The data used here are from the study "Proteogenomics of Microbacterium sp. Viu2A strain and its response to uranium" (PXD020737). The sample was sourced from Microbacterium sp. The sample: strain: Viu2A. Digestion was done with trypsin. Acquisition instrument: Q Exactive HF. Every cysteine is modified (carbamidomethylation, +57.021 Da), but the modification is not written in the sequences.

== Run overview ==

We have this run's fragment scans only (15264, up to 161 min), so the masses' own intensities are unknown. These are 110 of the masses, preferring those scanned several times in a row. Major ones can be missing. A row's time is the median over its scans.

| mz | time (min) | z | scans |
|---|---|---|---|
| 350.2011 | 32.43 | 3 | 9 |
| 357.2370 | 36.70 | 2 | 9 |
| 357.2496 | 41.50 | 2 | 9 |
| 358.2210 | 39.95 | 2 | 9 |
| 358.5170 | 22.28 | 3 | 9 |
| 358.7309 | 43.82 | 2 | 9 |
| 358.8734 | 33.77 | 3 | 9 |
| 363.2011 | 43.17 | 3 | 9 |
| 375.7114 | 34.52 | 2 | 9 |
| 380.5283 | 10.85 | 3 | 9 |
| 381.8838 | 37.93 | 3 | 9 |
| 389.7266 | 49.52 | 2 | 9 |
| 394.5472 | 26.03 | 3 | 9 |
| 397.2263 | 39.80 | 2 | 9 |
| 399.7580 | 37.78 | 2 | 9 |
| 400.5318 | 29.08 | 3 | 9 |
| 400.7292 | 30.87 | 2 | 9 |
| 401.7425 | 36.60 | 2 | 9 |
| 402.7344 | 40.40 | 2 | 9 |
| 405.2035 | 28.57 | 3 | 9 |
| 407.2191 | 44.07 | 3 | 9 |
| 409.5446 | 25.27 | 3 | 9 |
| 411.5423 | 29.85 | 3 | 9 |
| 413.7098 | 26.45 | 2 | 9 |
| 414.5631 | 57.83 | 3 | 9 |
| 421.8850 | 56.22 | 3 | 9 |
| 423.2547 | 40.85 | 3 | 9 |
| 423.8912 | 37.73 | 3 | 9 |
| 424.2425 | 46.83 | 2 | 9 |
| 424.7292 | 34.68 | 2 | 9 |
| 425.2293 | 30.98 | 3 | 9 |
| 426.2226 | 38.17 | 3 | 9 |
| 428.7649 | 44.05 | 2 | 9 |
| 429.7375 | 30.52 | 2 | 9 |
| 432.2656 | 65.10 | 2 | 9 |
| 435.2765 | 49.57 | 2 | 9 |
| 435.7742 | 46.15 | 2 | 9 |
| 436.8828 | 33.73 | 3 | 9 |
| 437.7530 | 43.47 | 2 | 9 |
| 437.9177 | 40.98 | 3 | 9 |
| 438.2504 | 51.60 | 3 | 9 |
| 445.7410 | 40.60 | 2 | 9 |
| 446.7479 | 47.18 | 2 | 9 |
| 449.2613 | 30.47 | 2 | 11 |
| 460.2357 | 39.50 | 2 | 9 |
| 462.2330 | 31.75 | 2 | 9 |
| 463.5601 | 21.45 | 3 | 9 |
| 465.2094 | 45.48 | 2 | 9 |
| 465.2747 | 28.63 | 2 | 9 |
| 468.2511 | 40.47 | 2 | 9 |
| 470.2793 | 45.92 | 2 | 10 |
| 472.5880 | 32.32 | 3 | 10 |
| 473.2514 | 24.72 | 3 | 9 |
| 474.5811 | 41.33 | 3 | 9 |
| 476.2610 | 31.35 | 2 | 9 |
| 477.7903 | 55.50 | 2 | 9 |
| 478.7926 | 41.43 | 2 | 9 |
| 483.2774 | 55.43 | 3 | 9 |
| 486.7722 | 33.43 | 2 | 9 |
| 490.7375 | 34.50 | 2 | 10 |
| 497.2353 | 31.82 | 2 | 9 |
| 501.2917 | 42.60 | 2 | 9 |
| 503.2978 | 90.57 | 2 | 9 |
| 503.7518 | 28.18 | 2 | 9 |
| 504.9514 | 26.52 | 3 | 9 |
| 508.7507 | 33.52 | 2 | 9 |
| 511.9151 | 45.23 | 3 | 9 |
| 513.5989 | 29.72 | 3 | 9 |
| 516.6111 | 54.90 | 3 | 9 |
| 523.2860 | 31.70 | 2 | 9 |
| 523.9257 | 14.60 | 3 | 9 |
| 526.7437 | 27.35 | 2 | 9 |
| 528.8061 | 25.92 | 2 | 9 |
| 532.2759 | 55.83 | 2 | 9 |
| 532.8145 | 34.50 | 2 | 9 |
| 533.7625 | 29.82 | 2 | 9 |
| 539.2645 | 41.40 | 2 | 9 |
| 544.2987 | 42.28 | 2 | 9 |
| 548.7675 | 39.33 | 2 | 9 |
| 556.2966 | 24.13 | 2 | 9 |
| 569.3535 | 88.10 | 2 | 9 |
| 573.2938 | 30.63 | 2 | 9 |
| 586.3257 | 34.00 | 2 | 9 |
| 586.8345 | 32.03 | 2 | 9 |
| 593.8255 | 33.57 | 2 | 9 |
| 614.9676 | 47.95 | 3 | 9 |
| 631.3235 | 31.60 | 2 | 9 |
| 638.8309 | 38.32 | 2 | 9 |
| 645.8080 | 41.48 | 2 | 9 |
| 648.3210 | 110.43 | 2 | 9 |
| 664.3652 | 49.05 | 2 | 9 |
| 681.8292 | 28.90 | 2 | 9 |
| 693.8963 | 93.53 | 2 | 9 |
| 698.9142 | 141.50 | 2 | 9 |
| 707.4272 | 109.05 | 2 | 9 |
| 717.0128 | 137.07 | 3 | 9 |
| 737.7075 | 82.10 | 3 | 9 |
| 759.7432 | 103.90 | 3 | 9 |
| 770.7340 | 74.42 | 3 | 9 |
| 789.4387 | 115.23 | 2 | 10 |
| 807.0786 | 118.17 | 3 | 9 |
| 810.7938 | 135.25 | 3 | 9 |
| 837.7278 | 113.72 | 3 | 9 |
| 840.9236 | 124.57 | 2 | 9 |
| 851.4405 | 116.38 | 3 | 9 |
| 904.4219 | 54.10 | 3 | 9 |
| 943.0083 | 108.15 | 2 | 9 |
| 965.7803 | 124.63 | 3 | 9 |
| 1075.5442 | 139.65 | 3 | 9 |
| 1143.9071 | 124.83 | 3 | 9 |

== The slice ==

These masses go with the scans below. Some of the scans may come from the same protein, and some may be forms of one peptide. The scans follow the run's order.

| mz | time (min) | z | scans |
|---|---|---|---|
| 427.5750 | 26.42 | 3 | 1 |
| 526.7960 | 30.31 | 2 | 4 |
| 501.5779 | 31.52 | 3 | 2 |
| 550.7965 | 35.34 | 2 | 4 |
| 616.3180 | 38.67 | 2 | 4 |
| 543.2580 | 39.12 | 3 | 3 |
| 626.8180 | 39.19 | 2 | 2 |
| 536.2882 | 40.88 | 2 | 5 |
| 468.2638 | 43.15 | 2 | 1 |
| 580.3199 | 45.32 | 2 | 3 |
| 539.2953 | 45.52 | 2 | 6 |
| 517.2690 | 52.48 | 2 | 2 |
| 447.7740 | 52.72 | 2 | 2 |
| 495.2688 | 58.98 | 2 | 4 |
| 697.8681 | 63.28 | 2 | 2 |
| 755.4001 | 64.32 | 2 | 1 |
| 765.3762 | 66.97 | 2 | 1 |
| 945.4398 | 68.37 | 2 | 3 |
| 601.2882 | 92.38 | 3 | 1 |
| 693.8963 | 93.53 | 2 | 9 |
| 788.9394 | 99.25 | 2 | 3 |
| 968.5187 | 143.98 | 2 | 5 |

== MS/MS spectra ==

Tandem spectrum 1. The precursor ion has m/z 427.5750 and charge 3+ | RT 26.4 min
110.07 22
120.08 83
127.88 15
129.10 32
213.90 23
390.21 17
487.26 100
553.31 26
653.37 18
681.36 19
Best hit: LRPGEQLPASGR (prob. 90%)
From: SURF1-like protein (PWF71_07415, A0AAJ6AR93, Microbacterium maritypicum)
Assigned peaks:
- 390.21: y4
- 487.26: y5
- 553.31: b5
- 653.37: a6
- 681.36: b6

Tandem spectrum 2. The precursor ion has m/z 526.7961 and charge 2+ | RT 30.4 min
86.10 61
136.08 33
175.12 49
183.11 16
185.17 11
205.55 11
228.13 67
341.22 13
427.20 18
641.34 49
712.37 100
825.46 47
Best hit: GAVIAITHDR (prob. 99%)
From: Energy-dependent translational throttle protein EttA (ettA, A0ACD4B1E5, Microbacterium maritypicum)
Assigned peaks:
- 86.10: imm. L/I
- 175.12: y1
- 228.13: b3
- 341.22: b4
- 427.20: y3
- 641.34: y5
- 712.37: y6
- 825.46: y7

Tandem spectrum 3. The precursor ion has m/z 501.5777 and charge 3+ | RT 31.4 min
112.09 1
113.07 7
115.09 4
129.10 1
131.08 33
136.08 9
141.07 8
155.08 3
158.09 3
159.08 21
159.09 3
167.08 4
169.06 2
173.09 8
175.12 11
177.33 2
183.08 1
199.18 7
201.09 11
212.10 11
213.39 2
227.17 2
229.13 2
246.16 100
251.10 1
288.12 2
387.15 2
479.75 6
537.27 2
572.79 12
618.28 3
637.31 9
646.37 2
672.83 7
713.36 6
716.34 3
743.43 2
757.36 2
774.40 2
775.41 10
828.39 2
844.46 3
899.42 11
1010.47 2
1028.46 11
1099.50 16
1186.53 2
Best hit: ASAEADAIRAEGDAR (prob. 99%)
From: Flotillin (MLI01_29580, A0A4Y4BDU8, Microbacterium maritypicum)
Assigned peaks:
- 112.09: imm. R-NH3
- 131.08: a2
- 141.07: b2-H2O
- 158.09: y1-NH3
- 159.08: b2
- 173.09: internal AE-CO
- 175.12: y1
- 183.08: internal AE-H2O
- 201.09: internal AE
- 212.10: b3-H2O
- 229.13: y2-NH3
- 246.16: y2
- 479.75: y9++
- 537.27: y10++
- 572.79: y11++
- 618.28: y6
- 637.31: y12++
- 672.83: y13++
- 716.34: y14++
- 757.36: y7-NH3

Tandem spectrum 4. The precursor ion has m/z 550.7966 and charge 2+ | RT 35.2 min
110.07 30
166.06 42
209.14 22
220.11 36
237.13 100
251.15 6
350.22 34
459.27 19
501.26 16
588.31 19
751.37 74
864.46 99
Best hit: VHLYEAGVGR (prob. 99%)
From: Hemagglutinin (PWF71_10790, A0AAJ5SJY6, Microbacterium maritypicum)
Assigned peaks:
- 110.07: imm. H
- 209.14: a2
- 237.13: b2
- 251.15: internal HL
- 350.22: b3
- 459.27: y5
- 501.26: y9++
- 588.31: y6
- 751.37: y7
- 864.46: y8

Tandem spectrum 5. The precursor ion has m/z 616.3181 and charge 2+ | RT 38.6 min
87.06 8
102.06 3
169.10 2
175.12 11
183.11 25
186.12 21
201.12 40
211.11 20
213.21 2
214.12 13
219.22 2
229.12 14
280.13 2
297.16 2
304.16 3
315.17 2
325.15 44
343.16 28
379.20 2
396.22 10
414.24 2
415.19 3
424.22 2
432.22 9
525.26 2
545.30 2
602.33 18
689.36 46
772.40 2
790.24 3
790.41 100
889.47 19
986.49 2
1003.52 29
Best hit: EVNVTSGIQER (prob. 99%)
From: Hemagglutinin (PWF71_10790, A0AAJ5SJY6, Microbacterium maritypicum)
Assigned peaks:
- 87.06: imm. N
- 102.06: a1
- 175.12: y1
- 186.12: internal VN-CO
- 201.12: a2
- 211.11: b2-H2O
- 214.12: internal VN
- 229.12: b2
- 304.16: y2
- 315.17: a3
- 325.15: b3-H2O
- 343.16: b3
- 414.24: internal VNVT
- 415.19: y3-NH3
- 424.22: b4-H2O
- 432.22: y3
- 525.26: b5-H2O
- 545.30: y4
- 602.33: y5
- 689.36: y6
- 772.40: y7-H2O
- 790.41: y7
- 889.47: y8
- 986.49: y9-NH3
- 1003.52: y9

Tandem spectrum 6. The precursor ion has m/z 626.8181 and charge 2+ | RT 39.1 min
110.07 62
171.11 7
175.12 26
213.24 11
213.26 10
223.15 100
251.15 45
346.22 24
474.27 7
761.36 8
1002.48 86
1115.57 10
Best hit: HILQGDDIADR (prob. 99%)
From: Protein translocase subunit SecA (secA, A0AAJ5V9M0, Microbacterium maritypicum)
Assigned peaks:
- 110.07: imm. H
- 175.12: y1
- 223.15: a2
- 251.15: b2
- 346.22: b3-H2O
- 474.27: y4
- 1002.48: y9
- 1115.57: y10

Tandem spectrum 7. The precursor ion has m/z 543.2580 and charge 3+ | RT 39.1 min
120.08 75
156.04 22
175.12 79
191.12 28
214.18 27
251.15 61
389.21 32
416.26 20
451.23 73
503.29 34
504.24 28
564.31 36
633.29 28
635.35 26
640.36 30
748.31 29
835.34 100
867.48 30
Best hit: HIAEIASASDEDVDR (prob. 99%)
From: Aldehyde dehydrogenase family protein (NMQ05_07535, A0ACD4BA85, Microbacterium maritypicum)
Assigned peaks:
- 175.12: y1
- 251.15: b2
- 389.21: y3
- 451.23: b4
- 504.24: y4
- 564.31: b5
- 633.29: y5
- 635.35: b6
- 748.31: y6
- 835.34: y7

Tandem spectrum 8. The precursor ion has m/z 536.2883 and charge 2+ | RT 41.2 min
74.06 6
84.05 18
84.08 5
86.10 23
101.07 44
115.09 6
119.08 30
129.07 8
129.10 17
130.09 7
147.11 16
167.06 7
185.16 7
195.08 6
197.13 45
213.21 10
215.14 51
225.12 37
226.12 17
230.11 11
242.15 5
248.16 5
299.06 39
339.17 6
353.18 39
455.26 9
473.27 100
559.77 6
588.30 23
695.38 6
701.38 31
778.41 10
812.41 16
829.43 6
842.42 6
Best hit: ELQLDPQTK (prob. 99%)
From: Citrate synthase (gltA, A0A4Y4BAI9, Microbacterium maritypicum)
Assigned peaks:
- 74.06: imm. T
- 84.05: imm. E-H2O
- 84.08: imm. K-NH3
- 86.10: imm. L/I
- 101.07: imm. Q
- 129.10: y1-H2O
- 130.09: y1-NH3
- 147.11: y1
- 215.14: a2
- 225.12: b2-H2O
- 226.12: internal PQ
- 230.11: internal QT
- 242.15: internal LQ
- 248.16: y2
- 353.18: b3-H2O
- 455.26: y4-H2O
- 473.27: y4
- 588.30: y5
- 701.38: y6
- 812.41: y7-NH3

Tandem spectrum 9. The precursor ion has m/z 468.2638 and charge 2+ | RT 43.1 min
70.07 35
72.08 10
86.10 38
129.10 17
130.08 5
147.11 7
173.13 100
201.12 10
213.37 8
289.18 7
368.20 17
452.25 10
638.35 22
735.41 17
Best hit: SLPSVYAAK (prob. 99%)
From: Probable enoyl-CoA hydratase echA8 (MLI01_22990, A0A4Y4BAR3, Microbacterium maritypicum)
Assigned peaks:
- 70.07: imm. P
- 72.08: imm. V
- 86.10: imm. L/I
- 129.10: y1-H2O
- 130.08: y1-NH3
- 147.11: y1
- 173.13: a2
- 201.12: b2
- 289.18: y3
- 368.20: y7++
- 452.25: y4
- 638.35: y6
- 735.41: y7

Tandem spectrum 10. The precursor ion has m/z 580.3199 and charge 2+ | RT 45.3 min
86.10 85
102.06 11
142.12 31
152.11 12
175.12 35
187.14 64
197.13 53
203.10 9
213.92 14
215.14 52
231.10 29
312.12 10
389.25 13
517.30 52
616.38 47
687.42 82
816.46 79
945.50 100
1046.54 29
Best hit: LTEEAVQTLR (prob. 99%)
From: L-glyceraldehyde 3-phosphate reductase (mgrA, A0ACD4B2X3, Microbacterium maritypicum)
Assigned peaks:
- 86.10: imm. L/I
- 102.06: imm. E
- 175.12: y1
- 187.14: a2
- 197.13: b2-H2O
- 203.10: internal TE-CO
- 215.14: b2
- 231.10: internal TE
- 389.25: y3
- 517.30: y4
- 616.38: y5
- 687.42: y6
- 816.46: y7
- 945.50: y8
- 1046.54: y9

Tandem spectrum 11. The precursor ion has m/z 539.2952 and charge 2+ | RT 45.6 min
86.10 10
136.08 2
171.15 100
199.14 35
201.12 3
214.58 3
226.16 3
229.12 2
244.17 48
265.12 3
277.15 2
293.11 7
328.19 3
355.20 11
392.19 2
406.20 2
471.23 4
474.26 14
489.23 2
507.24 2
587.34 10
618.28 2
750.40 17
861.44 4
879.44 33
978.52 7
Best hit: VVEYITEPK (prob. 99%)
From: Ribonuclease E (F6W70_09845, A0AAD3X5V5, Microbacterium maritypicum)
Assigned peaks:
- 86.10: imm. L/I
- 136.08: imm. Y
- 171.15: a2
- 199.14: b2
- 226.16: y2-H2O
- 229.12: y4-NH3++
- 244.17: y2
- 265.12: internal EY-CO
- 277.15: internal YI
- 293.11: internal EY
- 328.19: b3
- 355.20: y3-H2O
- 406.20: internal EYI
- 474.26: y4
- 507.24: internal EYIT
- 587.34: y5
- 750.40: y6
- 861.44: y7-H2O
- 879.44: y7
- 978.52: y8

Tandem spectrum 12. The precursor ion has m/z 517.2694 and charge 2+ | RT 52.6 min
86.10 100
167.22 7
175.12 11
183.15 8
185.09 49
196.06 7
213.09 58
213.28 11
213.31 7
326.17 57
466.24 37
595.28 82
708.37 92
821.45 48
Best hit: DPLIEYQR (prob. 99%)
From: Protein translocase subunit SecA (secA, A0AAJ5V9M0, Microbacterium maritypicum)
Assigned peaks:
- 86.10: imm. L/I
- 175.12: y1
- 185.09: a2
- 213.09: b2
- 326.17: b3
- 466.24: y3
- 595.28: y4
- 708.37: y5
- 821.45: y6

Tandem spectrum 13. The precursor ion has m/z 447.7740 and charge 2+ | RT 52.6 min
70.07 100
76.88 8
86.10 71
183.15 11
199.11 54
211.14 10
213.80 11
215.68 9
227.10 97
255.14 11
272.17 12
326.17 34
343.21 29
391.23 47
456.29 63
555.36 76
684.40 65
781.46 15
Best hit: IPEVLAPR (prob. 99%)
From: Flavodoxin-dependent (E)-4-hydroxy-3-methylbut-2-enyl-diphosphate synthase (ispG, A0ACD4B218, Microbacterium maritypicum)
Assigned peaks:
- 70.07: imm. P
- 86.10: imm. L/I
- 183.15: a2
- 199.11: internal PE-CO
- 211.14: b2
- 227.10: internal PE
- 255.14: y2-NH3
- 272.17: y2
- 326.17: internal PEV
- 343.21: y3
- 391.23: y7++
- 456.29: y4
- 555.36: y5
- 684.40: y6
- 781.46: y7

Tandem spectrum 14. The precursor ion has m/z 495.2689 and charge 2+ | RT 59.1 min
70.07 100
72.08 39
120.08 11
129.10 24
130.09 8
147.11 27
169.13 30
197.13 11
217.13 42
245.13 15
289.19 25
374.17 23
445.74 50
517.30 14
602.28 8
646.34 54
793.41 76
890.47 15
Best hit: VPFEIDAAK (prob. 99%)
From: Small ribosomal subunit protein bS16 (rpsP, A0A4Y4B6K9, Microbacterium maritypicum)
Assigned peaks:
- 70.07: imm. P
- 72.08: imm. V
- 120.08: imm. F
- 129.10: y1-H2O
- 130.09: y1-NH3
- 147.11: y1
- 169.13: a2
- 197.13: b2
- 217.13: internal PF-CO
- 245.13: internal PF
- 289.19: y3
- 374.17: internal PFE
- 445.74: y8++
- 517.30: y5
- 602.28: internal PFEID
- 646.34: y6
- 793.41: y7
- 890.47: y8

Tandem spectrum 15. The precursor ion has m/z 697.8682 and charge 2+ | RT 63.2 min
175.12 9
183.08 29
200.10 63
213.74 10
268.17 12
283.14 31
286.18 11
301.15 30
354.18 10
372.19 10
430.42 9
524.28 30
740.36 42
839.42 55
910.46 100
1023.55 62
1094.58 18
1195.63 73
Best hit: AQTALAVTDTTFR (prob. 99%)
From: Pyruvate carboxylase (MLI01_11040, A0A4Y4B617, Microbacterium maritypicum)
Assigned peaks:
- 175.12: y1
- 183.08: b2-NH3
- 200.10: b2
- 268.17: internal TAL-H2O
- 283.14: b3-H2O
- 286.18: internal TAL
- 301.15: b3
- 354.18: b4-H2O
- 372.19: b4
- 524.28: y4
- 740.36: y6
- 839.42: y7
- 910.46: y8
- 1023.55: y9
- 1094.58: y10
- 1195.63: y11

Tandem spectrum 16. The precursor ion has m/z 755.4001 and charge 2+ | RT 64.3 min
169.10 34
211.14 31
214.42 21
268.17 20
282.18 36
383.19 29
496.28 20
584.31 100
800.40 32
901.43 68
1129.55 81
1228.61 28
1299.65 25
Best hit: LPAVDLTSEPAPGSR (prob. 99%)
From: Pyruvate carboxylase (MLI01_11040, A0A4Y4B617, Microbacterium maritypicum)
Assigned peaks:
- 169.10: internal PA
- 211.14: b2
- 268.17: internal PAV
- 282.18: b3
- 383.19: internal PAVD
- 496.28: b5
- 584.31: y6
- 800.40: y8
- 901.43: y9
- 1129.55: y11
- 1228.61: y12
- 1299.65: y13

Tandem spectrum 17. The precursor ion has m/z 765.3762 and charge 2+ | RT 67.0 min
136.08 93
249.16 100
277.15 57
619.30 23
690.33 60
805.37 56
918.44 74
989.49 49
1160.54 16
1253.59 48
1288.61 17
Best hit: YIYTAIDAGCGAVR (prob. 90%)
From: Flavodoxin-dependent (E)-4-hydroxy-3-methylbut-2-enyl-diphosphate synthase (ispG, A0ACD4B218, Microbacterium maritypicum)
Assigned peaks:
- 136.08: imm. Y
- 249.16: a2
- 277.15: b2
- 619.30: y6
- 690.33: y7
- 805.37: y8
- 918.44: y9
- 989.49: y10
- 1253.59: y12

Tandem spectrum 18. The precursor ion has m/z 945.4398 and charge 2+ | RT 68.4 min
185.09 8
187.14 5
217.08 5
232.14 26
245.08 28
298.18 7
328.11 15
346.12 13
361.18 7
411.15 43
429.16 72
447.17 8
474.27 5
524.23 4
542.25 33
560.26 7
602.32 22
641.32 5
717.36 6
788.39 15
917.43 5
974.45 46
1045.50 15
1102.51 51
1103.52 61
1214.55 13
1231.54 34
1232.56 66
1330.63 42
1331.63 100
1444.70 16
Best hit: DETTIVEGAGEADQIEGR (prob. 99%)
From: Chaperonin GroEL (groL, A0ACD4B3T3, Microbacterium maritypicum)
Assigned peaks:
- 217.08: a2
- 232.14: y2
- 245.08: b2
- 328.11: b3-H2O
- 346.12: b3
- 361.18: y3
- 429.16: b4-H2O
- 447.17: b4
- 474.27: y4
- 542.25: b5-H2O
- 560.26: b5
- 602.32: y5
- 641.32: b6-H2O
- 717.36: y6
- 788.39: y7
- 917.43: y8
- 974.45: y9
- 1045.50: y10
- 1102.51: b11
- 1103.52: b11 isotope
- 1214.55: y12-NH3
- 1231.54: y12
- 1330.63: y13

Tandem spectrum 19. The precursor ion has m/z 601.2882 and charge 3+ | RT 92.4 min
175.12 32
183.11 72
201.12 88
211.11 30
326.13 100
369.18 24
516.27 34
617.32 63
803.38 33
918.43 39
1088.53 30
Best hit: EVDAVAEGLDWTGFHR (prob. 90%)
From: EfeM/EfeO family lipoprotein (NMQ05_10435, A0ACD4B1M9, Microbacterium maritypicum)
Assigned peaks:
- 175.12: y1
- 201.12: a2
- 211.11: b2-H2O
- 326.13: b3-H2O
- 516.27: y4
- 617.32: y5
- 803.38: y6
- 918.43: y7
- 1088.53: y9

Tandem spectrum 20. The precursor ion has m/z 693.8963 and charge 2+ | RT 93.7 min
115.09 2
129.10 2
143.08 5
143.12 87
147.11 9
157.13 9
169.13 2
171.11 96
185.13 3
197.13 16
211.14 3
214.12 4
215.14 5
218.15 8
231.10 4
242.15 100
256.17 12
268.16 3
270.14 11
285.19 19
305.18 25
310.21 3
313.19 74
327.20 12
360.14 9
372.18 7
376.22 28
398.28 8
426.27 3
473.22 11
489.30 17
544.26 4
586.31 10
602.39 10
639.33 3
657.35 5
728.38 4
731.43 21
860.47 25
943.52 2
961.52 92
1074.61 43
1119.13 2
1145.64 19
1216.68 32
Best hit: AVAAITEELLASAK (prob. 99%)
From: Chaperonin GroEL (groL, A0ACD4B3T3, Microbacterium maritypicum)
Assigned peaks:
- 115.09: internal AA-CO
- 129.10: y1-H2O
- 143.08: internal AA
- 143.12: a2
- 147.11: y1
- 157.13: internal AI-CO
- 171.11: b2
- 185.13: internal AI
- 197.13: internal IT-H2O
- 215.14: internal IT
- 218.15: y2
- 231.10: internal TE
- 242.15: b3
- 256.17: internal AAI
- 285.19: a4
- 305.18: y3
- 313.19: b4
- 360.14: internal TEE
- 372.18: internal EEL
- 376.22: y4
- 398.28: a5
- 426.27: b5
- 473.22: internal ITEE
- 489.30: y5
- 602.39: y6
- 731.43: y7
- 860.47: y8
- 943.52: y9-H2O
- 961.52: y9
- 1074.61: y10
- 1145.64: y11
- 1216.68: y12

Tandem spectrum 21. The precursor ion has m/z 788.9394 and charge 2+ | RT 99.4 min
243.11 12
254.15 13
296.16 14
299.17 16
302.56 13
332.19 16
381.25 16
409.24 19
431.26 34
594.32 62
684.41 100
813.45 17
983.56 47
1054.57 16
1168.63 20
Best hit: [Gln->pyro-Glu]-QIALNAGLEPGVVANK (prob. 99%)
From: Chaperonin GroEL (groL, A0ACD4B3T3, Microbacterium maritypicum)
Assigned peaks:
- 243.11: internal NAG
- 254.15: internal PGV
- 296.16: b3
- 299.17: internal ALN
- 332.19: y3
- 381.25: a4
- 409.24: b4
- 431.26: y4
- 594.32: b6
- 684.41: y7
- 813.45: y8
- 983.56: y10
- 1054.57: y11
- 1168.63: y12

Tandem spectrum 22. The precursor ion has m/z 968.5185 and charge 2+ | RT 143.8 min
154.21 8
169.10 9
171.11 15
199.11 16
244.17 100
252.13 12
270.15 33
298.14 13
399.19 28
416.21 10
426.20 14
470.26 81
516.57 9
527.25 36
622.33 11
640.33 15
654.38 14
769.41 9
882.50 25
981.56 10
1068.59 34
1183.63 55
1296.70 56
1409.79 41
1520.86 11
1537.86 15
Best hit: TPAEQLLDSVLDALPEPK (prob. 99%)
From: Ribonuclease E (F6W70_09845, A0AAD3X5V5, Microbacterium maritypicum)
Assigned peaks:
- 169.10: internal PA
- 171.11: a2
- 199.11: b2
- 244.17: y2
- 252.13: b3-H2O
- 270.15: b3
- 298.14: internal PAE
- 399.19: b4
- 426.20: internal PAEQ
- 470.26: y4
- 527.25: b5
- 622.33: b6-H2O
- 640.33: b6
- 654.38: y6
- 769.41: y7
- 882.50: y8
- 981.56: y9
- 1068.59: y10
- 1183.63: y11
- 1296.70: y12
- 1409.79: y13
- 1537.86: y14

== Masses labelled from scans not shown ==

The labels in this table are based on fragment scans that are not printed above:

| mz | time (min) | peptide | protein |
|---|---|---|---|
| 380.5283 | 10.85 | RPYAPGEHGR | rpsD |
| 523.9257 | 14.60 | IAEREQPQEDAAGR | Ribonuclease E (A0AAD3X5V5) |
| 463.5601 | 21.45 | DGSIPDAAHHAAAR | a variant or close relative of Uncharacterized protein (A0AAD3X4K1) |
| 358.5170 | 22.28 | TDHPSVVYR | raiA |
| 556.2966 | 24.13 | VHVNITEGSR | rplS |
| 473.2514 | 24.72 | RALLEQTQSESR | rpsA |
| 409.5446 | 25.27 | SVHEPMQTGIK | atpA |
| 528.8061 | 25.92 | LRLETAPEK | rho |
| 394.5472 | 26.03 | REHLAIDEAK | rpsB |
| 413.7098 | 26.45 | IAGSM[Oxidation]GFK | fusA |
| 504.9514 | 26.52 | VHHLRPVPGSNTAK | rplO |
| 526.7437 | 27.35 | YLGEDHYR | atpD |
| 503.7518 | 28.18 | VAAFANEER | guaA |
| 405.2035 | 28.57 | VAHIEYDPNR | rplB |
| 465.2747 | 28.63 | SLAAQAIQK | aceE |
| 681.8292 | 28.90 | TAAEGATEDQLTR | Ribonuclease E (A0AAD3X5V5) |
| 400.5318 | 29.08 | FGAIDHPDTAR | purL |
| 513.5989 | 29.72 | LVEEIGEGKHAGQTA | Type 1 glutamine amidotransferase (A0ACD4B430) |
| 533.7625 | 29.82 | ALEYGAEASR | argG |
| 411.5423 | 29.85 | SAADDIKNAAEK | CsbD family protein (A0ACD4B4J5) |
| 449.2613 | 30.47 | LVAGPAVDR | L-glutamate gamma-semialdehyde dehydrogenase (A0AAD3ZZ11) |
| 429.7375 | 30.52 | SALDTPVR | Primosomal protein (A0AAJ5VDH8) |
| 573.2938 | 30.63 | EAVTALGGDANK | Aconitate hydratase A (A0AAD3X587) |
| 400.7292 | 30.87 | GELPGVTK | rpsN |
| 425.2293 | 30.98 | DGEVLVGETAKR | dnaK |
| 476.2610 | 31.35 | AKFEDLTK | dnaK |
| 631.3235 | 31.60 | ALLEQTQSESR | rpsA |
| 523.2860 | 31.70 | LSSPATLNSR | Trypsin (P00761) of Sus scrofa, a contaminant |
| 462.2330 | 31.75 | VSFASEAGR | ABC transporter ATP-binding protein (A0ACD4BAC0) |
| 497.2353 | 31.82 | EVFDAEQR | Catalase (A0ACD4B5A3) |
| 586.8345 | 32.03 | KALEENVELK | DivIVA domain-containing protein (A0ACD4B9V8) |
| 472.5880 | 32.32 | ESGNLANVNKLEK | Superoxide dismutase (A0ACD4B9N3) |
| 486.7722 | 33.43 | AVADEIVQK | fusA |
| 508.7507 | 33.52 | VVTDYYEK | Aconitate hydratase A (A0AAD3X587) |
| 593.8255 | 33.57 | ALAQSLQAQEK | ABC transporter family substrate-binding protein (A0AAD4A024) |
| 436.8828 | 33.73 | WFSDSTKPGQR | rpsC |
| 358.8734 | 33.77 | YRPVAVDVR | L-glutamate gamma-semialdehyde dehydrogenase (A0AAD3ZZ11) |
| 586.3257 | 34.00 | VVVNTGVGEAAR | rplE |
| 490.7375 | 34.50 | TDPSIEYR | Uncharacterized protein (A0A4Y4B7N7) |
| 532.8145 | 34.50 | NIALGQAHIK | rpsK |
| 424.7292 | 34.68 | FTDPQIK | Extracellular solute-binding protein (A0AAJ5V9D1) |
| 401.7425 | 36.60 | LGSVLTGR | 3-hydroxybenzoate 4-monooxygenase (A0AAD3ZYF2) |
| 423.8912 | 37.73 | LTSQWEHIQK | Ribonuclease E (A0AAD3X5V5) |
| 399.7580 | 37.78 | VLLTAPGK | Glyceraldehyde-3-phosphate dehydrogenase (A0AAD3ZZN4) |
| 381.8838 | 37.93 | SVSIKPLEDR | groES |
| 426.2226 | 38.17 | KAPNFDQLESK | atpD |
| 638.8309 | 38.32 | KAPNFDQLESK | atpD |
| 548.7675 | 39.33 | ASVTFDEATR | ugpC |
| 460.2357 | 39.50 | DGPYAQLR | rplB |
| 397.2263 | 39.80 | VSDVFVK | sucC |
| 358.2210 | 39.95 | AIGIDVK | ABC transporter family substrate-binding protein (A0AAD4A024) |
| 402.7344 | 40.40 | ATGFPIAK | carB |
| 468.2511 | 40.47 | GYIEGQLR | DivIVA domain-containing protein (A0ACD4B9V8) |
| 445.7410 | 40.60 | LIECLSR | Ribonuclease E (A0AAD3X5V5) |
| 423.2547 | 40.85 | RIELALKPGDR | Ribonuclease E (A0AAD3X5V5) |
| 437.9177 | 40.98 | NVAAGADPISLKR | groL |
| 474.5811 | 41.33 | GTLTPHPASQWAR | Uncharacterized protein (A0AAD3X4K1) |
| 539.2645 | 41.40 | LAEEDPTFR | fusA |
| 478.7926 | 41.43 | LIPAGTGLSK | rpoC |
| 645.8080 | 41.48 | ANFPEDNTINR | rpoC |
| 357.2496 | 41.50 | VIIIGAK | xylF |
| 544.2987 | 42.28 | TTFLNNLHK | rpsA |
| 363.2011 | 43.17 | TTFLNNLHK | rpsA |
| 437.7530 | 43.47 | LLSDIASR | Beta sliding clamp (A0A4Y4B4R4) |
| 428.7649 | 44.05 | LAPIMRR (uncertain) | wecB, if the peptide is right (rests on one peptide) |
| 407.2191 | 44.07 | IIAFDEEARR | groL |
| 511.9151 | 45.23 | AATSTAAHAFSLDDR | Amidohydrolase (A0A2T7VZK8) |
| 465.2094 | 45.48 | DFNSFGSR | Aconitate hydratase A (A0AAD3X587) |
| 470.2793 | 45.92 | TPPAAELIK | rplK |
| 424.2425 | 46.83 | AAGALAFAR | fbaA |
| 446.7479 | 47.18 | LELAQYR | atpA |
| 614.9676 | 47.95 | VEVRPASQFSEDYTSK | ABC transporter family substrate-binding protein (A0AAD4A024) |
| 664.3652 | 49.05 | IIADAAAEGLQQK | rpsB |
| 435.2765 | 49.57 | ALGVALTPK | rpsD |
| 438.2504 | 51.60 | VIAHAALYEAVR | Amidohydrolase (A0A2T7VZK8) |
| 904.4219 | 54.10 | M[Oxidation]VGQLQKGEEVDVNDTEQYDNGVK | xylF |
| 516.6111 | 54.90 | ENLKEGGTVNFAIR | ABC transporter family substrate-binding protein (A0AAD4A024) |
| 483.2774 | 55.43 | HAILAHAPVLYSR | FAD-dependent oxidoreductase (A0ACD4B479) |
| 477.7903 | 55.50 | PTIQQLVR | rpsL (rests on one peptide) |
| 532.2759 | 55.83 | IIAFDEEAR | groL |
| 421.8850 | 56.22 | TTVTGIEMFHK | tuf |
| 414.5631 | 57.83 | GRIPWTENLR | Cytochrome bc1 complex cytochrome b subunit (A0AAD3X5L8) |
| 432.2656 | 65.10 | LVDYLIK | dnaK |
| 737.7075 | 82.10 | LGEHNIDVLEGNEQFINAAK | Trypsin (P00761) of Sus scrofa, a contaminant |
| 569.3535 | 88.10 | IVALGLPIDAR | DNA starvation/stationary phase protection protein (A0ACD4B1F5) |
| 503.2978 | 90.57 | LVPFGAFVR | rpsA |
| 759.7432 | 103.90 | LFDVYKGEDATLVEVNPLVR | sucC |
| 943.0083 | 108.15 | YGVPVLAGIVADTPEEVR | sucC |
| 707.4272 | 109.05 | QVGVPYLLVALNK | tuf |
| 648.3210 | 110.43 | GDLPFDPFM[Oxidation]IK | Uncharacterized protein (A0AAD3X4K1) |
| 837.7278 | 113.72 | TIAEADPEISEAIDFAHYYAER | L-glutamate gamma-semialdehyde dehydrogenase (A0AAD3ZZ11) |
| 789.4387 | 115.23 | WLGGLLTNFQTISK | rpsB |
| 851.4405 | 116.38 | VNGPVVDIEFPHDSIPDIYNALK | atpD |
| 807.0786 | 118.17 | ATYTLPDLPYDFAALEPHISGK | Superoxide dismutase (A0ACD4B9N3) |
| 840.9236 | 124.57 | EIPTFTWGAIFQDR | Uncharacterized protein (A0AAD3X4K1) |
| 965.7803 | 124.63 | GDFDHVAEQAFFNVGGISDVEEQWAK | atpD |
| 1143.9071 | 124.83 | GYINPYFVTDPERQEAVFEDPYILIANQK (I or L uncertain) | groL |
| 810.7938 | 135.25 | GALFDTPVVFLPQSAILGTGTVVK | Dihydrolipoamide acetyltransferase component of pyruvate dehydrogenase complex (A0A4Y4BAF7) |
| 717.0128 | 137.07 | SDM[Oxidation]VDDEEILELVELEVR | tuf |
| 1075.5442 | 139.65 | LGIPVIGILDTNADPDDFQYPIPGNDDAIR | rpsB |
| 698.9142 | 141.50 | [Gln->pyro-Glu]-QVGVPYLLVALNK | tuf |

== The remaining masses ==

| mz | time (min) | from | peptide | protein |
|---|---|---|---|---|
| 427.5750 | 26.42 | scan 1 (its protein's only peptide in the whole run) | LRPGEQLPASGR | SURF1-like protein (A0AAJ6AR93) (rests on one peptide) |
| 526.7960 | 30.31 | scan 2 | GAVIAITHDR | ettA |
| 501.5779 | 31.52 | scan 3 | ASAEADAIRAEGDAR | Flotillin (A0A4Y4BDU8) |
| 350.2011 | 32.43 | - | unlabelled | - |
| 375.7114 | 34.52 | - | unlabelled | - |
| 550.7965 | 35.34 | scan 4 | VHLYEAGVGR | Hemagglutinin (A0AAJ5SJY6) |
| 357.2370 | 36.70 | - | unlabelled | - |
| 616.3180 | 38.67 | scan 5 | EVNVTSGIQER | Hemagglutinin (A0AAJ5SJY6) |
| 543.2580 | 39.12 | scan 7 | HIAEIASASDEDVDR | Aldehyde dehydrogenase family protein (A0ACD4BA85) |
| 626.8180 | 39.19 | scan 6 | HILQGDDIADR | secA |
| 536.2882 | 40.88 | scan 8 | ELQLDPQTK | gltA |
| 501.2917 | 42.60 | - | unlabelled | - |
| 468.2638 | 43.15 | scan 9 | SLPSVYAAK | Probable enoyl-CoA hydratase echA8 (A0A4Y4BAR3) |
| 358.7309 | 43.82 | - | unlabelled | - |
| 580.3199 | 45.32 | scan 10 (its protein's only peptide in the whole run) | LTEEAVQTLR | mgrA (rests on one peptide) |
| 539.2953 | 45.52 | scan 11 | VVEYITEPK | Ribonuclease E (A0AAD3X5V5) |
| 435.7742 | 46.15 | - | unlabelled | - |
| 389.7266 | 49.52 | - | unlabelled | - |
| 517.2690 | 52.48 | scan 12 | DPLIEYQR | secA |
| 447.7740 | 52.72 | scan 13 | IPEVLAPR | ispG |
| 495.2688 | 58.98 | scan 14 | VPFEIDAAK | rpsP |
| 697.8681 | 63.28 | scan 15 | AQTALAVTDTTFR | Pyruvate carboxylase (A0A4Y4B617) |
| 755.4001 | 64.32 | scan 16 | LPAVDLTSEPAPGSR | Pyruvate carboxylase (A0A4Y4B617) |
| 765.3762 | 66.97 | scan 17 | YIYTAIDAGCGAVR | ispG |
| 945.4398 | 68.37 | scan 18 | DETTIVEGAGEADQIEGR | groL |
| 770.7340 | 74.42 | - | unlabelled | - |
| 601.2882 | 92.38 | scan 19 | EVDAVAEGLDWTGFHR | EfeM/EfeO family lipoprotein (A0ACD4B1M9) |
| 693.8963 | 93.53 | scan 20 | AVAAITEELLASAK | groL |
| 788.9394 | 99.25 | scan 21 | [Gln->pyro-Glu]-QIALNAGLEPGVVANK | groL |
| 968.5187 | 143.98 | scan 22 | TPAEQLLDSVLDALPEPK | Ribonuclease E (A0AAD3X5V5) |

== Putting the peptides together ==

- Scans 4 and 5: 2 peptides of Hemagglutinin (PWF71_10790, A0AAJ5SJY6, Microbacterium maritypicum). These scans cover residues 539-548 and 714-724 of its 938 residues.
- Scans 6 and 12: 2 peptides of Protein translocase subunit SecA (secA, A0AAJ5V9M0, Microbacterium maritypicum). These scans cover residues 662-672 and 798-805 of its 933 residues.
- Scans 11 and 22: 2 peptides of Ribonuclease E (F6W70_09845, A0AAD3X5V5, Microbacterium maritypicum). These scans cover residues 237-245 and 809-826 of its 864 residues.
- Scans 13 and 17: 2 peptides of Flavodoxin-dependent (E)-4-hydroxy-3-methylbut-2-enyl-diphosphate synthase (ispG, A0ACD4B218, Microbacterium maritypicum). These scans cover residues 11-18 and 102-115 of its 383 residues.
- Scans 15 and 16: 2 peptides of Pyruvate carboxylase (MLI01_11040, A0A4Y4B617, Microbacterium maritypicum). These scans cover residues 494-508 and 525-537 of its 1135 residues.
- Scans 18, 20 and 21: 3 peptides of Chaperonin GroEL (groL, A0ACD4B3T3, Microbacterium maritypicum). These scans cover residues 122-135, 326-343 and 451-466 of its 539 residues.